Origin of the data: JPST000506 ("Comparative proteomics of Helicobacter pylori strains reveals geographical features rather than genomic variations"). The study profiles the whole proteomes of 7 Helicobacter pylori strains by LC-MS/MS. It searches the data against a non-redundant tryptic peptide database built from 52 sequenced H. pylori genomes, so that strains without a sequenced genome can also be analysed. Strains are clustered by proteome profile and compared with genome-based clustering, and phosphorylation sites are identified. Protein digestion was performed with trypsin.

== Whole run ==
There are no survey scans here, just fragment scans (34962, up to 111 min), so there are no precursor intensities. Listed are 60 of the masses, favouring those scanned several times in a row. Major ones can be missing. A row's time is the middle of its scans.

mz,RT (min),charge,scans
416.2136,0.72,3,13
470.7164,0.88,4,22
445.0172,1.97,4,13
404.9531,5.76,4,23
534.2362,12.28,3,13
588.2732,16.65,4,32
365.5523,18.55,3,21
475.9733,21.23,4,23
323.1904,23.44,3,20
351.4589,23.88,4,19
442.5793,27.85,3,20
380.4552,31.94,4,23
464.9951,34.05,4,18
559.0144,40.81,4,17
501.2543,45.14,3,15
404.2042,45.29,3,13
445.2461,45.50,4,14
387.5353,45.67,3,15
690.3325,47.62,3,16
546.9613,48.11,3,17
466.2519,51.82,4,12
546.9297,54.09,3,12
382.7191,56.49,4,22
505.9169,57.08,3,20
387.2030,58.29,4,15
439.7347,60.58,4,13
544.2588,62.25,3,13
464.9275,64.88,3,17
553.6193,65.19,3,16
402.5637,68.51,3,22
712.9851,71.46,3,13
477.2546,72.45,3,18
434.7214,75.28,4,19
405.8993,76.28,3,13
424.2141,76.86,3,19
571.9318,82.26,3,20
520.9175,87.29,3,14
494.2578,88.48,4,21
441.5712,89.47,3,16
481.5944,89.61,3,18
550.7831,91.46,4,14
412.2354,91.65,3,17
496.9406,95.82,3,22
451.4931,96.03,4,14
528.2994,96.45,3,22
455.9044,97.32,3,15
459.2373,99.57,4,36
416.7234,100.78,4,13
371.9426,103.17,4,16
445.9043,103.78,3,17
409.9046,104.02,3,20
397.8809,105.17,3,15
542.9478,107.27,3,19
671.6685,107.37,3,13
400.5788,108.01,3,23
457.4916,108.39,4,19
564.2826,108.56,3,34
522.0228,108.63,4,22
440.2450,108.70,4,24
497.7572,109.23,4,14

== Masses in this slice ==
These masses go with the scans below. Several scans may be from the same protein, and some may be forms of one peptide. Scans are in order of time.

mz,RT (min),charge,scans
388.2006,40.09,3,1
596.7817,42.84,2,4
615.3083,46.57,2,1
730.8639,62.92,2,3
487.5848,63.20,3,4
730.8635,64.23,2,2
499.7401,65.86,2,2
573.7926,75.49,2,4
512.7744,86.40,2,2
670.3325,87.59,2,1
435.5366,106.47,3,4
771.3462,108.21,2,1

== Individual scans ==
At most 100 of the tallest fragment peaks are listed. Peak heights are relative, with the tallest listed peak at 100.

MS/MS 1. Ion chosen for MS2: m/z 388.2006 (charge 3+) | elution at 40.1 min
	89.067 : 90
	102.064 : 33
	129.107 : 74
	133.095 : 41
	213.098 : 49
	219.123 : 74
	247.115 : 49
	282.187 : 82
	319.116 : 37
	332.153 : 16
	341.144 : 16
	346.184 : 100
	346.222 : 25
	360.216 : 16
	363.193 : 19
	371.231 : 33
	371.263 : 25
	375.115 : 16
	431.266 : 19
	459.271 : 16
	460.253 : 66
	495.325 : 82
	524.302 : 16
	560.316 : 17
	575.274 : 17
Marked peaks:
363.193 y3+
460.253 y4+
575.274 y5+
247.115 b2+
346.184 b3+
459.271 b4+
282.187 b3-CH4SO+
219.123 a2+
Candidates, best first: {"M[Oxidation]VVIEDPDTK": 0.99}

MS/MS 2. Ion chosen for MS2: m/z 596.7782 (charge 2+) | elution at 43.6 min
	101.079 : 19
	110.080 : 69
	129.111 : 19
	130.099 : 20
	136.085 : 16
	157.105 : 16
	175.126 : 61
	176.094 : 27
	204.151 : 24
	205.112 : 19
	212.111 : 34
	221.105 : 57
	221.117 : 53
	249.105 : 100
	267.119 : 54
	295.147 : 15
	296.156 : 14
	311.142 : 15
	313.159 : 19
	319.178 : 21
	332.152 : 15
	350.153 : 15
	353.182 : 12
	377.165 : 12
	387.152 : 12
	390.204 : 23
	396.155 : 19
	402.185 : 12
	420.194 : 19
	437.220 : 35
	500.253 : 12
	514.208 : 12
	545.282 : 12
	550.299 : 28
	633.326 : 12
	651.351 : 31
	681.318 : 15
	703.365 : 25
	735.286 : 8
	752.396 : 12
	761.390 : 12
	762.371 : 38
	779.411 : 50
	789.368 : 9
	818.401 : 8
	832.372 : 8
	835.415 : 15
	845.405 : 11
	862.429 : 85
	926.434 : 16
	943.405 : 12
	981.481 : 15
Marked peaks:
437.220 y3+
550.299 y4+
651.351 y5+
779.411 y6+
390.204 y6++
926.434 y7+
420.194 y3-NH3+
633.326 y5-H2O+
761.390 y6-H2O+
762.371 y6-NH3+
514.208 internal-HM[Oxidation]QT
Candidates, best first: {"EHM[Oxidation]QTLFDR": 0.99}

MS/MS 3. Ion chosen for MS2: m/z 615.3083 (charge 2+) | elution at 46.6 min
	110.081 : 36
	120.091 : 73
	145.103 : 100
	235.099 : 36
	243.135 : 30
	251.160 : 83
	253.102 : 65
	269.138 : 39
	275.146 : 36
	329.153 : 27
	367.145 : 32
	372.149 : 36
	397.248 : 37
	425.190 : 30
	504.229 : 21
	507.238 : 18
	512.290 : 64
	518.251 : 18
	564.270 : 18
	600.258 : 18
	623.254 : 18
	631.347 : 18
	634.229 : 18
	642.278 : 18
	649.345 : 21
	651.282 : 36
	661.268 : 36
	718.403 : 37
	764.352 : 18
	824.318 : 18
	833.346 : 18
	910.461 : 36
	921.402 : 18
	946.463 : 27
Marked peaks:
397.248 y3+
512.290 y4+
649.345 y5+
910.461 y7+
833.346 b7+
Candidates, best first: {"TAFFNHDHLK": 0.90}

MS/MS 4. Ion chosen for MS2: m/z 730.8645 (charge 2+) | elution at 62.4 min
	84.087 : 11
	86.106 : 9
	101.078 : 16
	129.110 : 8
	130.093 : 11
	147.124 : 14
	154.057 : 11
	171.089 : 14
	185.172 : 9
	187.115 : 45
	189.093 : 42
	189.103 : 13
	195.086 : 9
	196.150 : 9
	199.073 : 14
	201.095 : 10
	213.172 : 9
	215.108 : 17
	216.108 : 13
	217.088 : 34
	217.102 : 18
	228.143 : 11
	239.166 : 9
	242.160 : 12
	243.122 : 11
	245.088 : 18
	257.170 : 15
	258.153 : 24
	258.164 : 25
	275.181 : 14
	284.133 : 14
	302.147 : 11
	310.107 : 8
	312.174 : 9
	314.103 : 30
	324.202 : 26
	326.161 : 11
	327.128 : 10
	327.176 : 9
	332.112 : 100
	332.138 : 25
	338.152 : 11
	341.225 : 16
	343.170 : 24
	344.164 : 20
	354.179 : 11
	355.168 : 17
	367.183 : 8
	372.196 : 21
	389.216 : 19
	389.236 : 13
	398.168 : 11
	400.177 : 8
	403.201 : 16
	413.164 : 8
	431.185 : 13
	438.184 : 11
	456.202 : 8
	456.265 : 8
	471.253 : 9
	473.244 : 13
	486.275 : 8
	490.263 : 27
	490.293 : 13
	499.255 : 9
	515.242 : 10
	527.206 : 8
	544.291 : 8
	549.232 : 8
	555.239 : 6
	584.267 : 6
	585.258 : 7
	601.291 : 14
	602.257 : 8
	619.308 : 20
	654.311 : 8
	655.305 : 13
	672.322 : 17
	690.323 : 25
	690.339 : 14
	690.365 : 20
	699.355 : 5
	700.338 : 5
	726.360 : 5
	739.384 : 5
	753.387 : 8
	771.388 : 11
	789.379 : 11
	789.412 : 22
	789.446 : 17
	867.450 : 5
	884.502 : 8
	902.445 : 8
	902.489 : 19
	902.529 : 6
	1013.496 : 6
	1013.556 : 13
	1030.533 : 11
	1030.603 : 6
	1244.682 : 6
Marked peaks:
389.216 y3+
490.263 y4+
619.308 y5+
690.339 y6+
789.412 y7+
902.489 y8+
1030.533 y9+
332.112 b3+
431.185 b4+
672.322 b6+
771.388 b7+
473.244 y4-NH3+
601.291 y5-H2O+
199.073 b2-H2O+
314.103 b3-H2O+
413.164 b4-H2O+
654.311 b6-H2O+
655.305 b6-NH3+
753.387 b7-H2O+
Candidates, best first: {"SEDVQLVAETNQK": 0.99}

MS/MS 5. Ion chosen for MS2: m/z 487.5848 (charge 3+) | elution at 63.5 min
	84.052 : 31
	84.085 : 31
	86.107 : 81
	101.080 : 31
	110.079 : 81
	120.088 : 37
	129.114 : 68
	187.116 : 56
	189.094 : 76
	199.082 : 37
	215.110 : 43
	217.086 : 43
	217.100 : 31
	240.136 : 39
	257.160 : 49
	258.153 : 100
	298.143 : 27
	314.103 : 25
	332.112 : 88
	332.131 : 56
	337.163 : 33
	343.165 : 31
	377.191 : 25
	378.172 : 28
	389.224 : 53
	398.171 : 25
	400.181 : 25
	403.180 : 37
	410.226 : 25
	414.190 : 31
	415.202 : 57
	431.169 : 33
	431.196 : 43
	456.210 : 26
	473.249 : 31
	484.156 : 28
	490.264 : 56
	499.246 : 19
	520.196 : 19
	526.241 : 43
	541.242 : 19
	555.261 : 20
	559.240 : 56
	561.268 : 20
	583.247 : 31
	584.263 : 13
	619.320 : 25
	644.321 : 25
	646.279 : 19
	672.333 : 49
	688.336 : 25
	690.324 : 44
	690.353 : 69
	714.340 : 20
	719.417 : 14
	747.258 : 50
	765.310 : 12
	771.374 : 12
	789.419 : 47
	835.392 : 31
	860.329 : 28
The same neutral mass as scan 4, in a different charge state. Recurring here: scan 4's b3+, b7+, y3+, y4+, y5+, y6+ and y7+.
Marked peaks:
389.224 y3+
490.264 y4+
619.320 y5+
690.353 y6+
789.419 y7+
217.086 b2+
332.112 b3+
431.169 b4+
559.240 b5+
771.374 b7+
672.333 y6-H2O+
337.163 y6-NH3++
314.103 b3-H2O+
343.165 internal-DVQ
Candidates, best first: {"SEDVQLVAETNQK": 0.99}

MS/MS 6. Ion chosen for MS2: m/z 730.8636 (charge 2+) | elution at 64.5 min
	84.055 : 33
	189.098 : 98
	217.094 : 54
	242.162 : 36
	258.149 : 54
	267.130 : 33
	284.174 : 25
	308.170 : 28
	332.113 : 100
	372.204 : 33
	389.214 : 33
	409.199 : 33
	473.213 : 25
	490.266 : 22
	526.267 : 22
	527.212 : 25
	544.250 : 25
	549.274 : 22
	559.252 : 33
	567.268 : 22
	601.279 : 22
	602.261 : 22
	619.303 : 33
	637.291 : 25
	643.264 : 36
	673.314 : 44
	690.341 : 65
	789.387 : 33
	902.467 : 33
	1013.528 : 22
Same precursor as scan 4, but 2 min later. Shared peaks include scan 4's b3+, y3+, y4+, y5+ and y6+.
Marked peaks:
389.214 y3+
490.266 y4+
619.303 y5+
690.341 y6+
332.113 b3+
258.149 y2-NH3+
673.314 y6-NH3+
1013.528 y9-NH3+
Candidates, best first: {"SEDVQLVAETNQK": 0.90}

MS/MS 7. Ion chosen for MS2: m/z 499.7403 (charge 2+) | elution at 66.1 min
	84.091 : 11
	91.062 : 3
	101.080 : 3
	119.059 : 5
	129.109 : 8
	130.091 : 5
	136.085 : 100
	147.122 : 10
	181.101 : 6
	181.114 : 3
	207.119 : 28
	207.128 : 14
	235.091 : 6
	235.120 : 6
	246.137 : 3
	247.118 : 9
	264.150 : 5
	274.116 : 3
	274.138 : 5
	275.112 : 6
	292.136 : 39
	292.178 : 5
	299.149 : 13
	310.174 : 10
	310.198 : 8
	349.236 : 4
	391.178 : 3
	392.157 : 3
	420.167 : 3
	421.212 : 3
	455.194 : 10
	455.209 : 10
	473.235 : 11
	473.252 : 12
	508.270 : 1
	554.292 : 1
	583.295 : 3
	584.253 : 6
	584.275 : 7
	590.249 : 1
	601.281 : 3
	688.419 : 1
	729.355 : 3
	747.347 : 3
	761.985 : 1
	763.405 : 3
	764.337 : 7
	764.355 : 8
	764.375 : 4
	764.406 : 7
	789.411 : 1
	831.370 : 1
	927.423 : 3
Marked peaks:
310.174 y2+
473.235 y3+
764.355 y5+
927.423 y6+
584.275 y4-NH3+
747.347 y5-NH3+
Candidates, best first: {"AYYQYYK": 0.90}

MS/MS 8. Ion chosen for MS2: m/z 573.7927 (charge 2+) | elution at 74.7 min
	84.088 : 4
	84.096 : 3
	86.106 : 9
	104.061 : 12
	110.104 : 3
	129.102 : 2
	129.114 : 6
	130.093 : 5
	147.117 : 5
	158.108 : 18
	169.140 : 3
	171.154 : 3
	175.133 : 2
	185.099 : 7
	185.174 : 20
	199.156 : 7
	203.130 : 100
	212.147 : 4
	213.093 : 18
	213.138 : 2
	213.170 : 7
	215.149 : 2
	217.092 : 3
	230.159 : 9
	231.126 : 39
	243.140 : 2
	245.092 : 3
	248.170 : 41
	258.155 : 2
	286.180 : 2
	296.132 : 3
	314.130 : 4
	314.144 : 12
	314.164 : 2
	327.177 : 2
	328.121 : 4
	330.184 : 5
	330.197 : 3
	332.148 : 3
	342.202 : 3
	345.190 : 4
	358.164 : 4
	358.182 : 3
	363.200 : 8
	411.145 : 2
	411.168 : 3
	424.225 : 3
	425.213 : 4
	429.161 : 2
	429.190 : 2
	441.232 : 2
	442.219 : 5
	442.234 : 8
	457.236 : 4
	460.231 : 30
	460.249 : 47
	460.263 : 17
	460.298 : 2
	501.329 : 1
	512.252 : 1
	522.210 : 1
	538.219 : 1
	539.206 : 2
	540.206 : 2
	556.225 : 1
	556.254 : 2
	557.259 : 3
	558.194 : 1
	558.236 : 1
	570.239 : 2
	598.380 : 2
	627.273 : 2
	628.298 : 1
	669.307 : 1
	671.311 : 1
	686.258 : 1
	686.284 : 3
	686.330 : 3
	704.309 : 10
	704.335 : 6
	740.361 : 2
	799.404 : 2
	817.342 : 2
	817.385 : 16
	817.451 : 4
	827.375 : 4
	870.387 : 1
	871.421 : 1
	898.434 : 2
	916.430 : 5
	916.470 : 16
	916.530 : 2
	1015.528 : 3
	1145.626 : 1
Marked peaks:
460.249 y4+
704.309 y6+
817.385 y7+
916.470 y8+
1015.528 y9+
330.184 b3+
129.102 y1-H2O+
442.234 y4-H2O+
557.259 y5-H2O+
558.236 y5-NH3+
898.434 y8-H2O+
Candidates, best first: {"MVVIEDPDTK": 0.99}

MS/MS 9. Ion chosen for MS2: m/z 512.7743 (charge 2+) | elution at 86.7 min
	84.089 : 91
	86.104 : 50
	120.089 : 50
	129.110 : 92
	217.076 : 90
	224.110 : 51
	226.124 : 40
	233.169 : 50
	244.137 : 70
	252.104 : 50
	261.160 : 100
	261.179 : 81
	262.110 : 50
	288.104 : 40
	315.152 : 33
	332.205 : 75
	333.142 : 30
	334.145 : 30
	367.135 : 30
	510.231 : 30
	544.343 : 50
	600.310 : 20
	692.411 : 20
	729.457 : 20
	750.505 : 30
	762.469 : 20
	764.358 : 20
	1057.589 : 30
Marked peaks: -
Candidates, best first: none found

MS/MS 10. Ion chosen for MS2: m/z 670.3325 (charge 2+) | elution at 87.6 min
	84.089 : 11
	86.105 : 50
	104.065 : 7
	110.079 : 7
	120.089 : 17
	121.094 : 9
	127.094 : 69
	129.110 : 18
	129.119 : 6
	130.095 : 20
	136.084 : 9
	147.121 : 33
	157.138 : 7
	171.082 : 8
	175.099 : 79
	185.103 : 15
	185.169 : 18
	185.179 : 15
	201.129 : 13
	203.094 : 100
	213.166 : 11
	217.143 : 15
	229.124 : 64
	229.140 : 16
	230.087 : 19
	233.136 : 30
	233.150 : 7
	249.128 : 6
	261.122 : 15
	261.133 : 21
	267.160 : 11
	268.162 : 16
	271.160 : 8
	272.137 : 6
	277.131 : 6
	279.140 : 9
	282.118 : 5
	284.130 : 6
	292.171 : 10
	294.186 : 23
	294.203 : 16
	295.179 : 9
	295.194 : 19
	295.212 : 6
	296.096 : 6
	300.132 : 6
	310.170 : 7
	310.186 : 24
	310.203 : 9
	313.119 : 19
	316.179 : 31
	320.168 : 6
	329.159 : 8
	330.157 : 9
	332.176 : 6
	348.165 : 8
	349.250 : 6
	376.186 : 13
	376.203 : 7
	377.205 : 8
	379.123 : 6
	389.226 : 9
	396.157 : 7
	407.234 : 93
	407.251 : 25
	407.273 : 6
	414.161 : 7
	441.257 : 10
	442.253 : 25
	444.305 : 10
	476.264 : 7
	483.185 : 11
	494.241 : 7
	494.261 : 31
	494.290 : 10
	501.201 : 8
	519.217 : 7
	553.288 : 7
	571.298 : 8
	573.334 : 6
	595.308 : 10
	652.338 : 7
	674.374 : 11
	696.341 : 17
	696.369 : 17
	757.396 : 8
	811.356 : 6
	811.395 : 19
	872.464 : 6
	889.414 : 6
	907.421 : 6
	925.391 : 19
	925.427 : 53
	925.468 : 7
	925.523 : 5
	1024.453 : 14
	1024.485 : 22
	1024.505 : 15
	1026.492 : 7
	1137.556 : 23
Marked peaks:
407.234 y3+
494.261 y4+
595.308 y5+
696.369 y6+
811.395 y7+
925.427 y8+
1024.485 y9+
1137.556 y10+
907.421 y8-H2O+
Candidates, best first: {"AMLVNDTTSPYK": 0.99}

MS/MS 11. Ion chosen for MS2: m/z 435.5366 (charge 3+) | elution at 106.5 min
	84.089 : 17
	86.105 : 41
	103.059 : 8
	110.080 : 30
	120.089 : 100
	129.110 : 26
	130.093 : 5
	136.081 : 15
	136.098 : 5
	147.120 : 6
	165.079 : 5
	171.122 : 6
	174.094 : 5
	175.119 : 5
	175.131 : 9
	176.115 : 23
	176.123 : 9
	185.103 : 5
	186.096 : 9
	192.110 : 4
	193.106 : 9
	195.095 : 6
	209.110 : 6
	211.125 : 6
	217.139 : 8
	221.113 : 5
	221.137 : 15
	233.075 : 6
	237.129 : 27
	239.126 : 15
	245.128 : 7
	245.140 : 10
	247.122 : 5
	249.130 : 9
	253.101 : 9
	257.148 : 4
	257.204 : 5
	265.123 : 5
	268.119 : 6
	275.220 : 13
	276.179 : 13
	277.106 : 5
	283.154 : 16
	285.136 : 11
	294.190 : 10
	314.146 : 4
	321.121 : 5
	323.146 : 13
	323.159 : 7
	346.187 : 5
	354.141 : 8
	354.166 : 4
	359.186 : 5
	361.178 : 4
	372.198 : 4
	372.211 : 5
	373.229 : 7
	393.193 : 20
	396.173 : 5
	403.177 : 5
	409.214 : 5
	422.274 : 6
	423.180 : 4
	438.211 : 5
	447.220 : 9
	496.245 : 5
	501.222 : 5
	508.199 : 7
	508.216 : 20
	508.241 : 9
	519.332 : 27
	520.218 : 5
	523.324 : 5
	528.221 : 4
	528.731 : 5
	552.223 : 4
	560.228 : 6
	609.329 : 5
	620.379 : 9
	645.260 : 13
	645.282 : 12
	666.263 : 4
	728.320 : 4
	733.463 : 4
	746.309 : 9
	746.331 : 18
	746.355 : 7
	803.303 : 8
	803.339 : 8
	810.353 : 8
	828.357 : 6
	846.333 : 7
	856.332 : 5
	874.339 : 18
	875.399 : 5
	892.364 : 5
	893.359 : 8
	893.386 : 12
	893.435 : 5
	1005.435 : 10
Marked peaks:
175.119 y1+
393.193 y3+
508.216 y4+
645.282 y5+
323.146 y5++
746.331 y6+
893.386 y7+
528.731 y8++
245.128 y2-NH3+
728.320 y6-H2O+
875.399 y7-H2O+
520.218 y8-NH3++
Candidates, best first: {"FTYFTHDMSR": 0.90}

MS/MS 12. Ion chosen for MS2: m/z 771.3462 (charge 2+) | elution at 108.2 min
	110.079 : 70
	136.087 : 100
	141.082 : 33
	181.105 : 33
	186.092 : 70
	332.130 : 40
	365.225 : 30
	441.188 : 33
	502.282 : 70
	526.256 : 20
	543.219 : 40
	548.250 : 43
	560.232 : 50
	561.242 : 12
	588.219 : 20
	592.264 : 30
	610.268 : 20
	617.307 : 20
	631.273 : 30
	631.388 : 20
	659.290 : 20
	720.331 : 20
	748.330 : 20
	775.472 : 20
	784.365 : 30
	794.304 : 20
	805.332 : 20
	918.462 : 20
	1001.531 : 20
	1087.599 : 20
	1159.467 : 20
Marked peaks:
365.225 y3+
502.282 y4+
617.307 y5+
748.330 y6+
918.462 y8+
186.092 b2+
332.130 b3-NH3+
1159.467 b10-H2O+
Candidates, best first: {"ANYQM[Oxidation]IGMDHFAK": 0.90}

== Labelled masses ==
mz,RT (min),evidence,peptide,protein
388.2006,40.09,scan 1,M[Oxidation]VVIEDPDTK,DsbA family protein (A0A0L0PMH8)
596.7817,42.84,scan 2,EHM[Oxidation]QTLFDR,hemN
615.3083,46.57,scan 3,TAFFNHDHLK,a variant or close relative of hemN
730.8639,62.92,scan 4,SEDVQLVAETNQK,DsbA family protein (A0A0L0PMH8)
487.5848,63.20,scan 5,SEDVQLVAETNQK,DsbA family protein (A0A0L0PMH8)
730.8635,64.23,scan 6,SEDVQLVAETNQK,DsbA family protein (A0A0L0PMH8)
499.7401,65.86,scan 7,AYYQYYK,TonB-dependent receptor family protein (A0A7K1P0Z6)
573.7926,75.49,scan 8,MVVIEDPDTK,DsbA family protein (A0A0L0PMH8)
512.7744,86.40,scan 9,unlabelled,-
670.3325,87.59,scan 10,AMLVNDTTSPYK,fucTa
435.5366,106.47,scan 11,FTYFTHDMSR,TonB-dependent receptor family protein (A0A7K1P0Z6)
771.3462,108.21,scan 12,ANYQM[Oxidation]IGMDHFAK,hemN

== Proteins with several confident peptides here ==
- Scans 1, 4, 5, 6 and 8: 2 peptides of DsbA family protein (EC518_00640, A0A0L0PMH8). These scans cover residues 63-72 and 98-110 of its 265 residues.
- Scans 2, 3 and 12: 3 peptides of Oxygen-independent coproporphyrinogen III oxidase (hemN, O25376) or of its close relatives.
- Scans 7 and 11: 2 peptides of TonB-dependent receptor family protein (F7218_04630, A0A7K1P0Z6). These scans cover residues 279-285 and 341-350 of its 790 residues.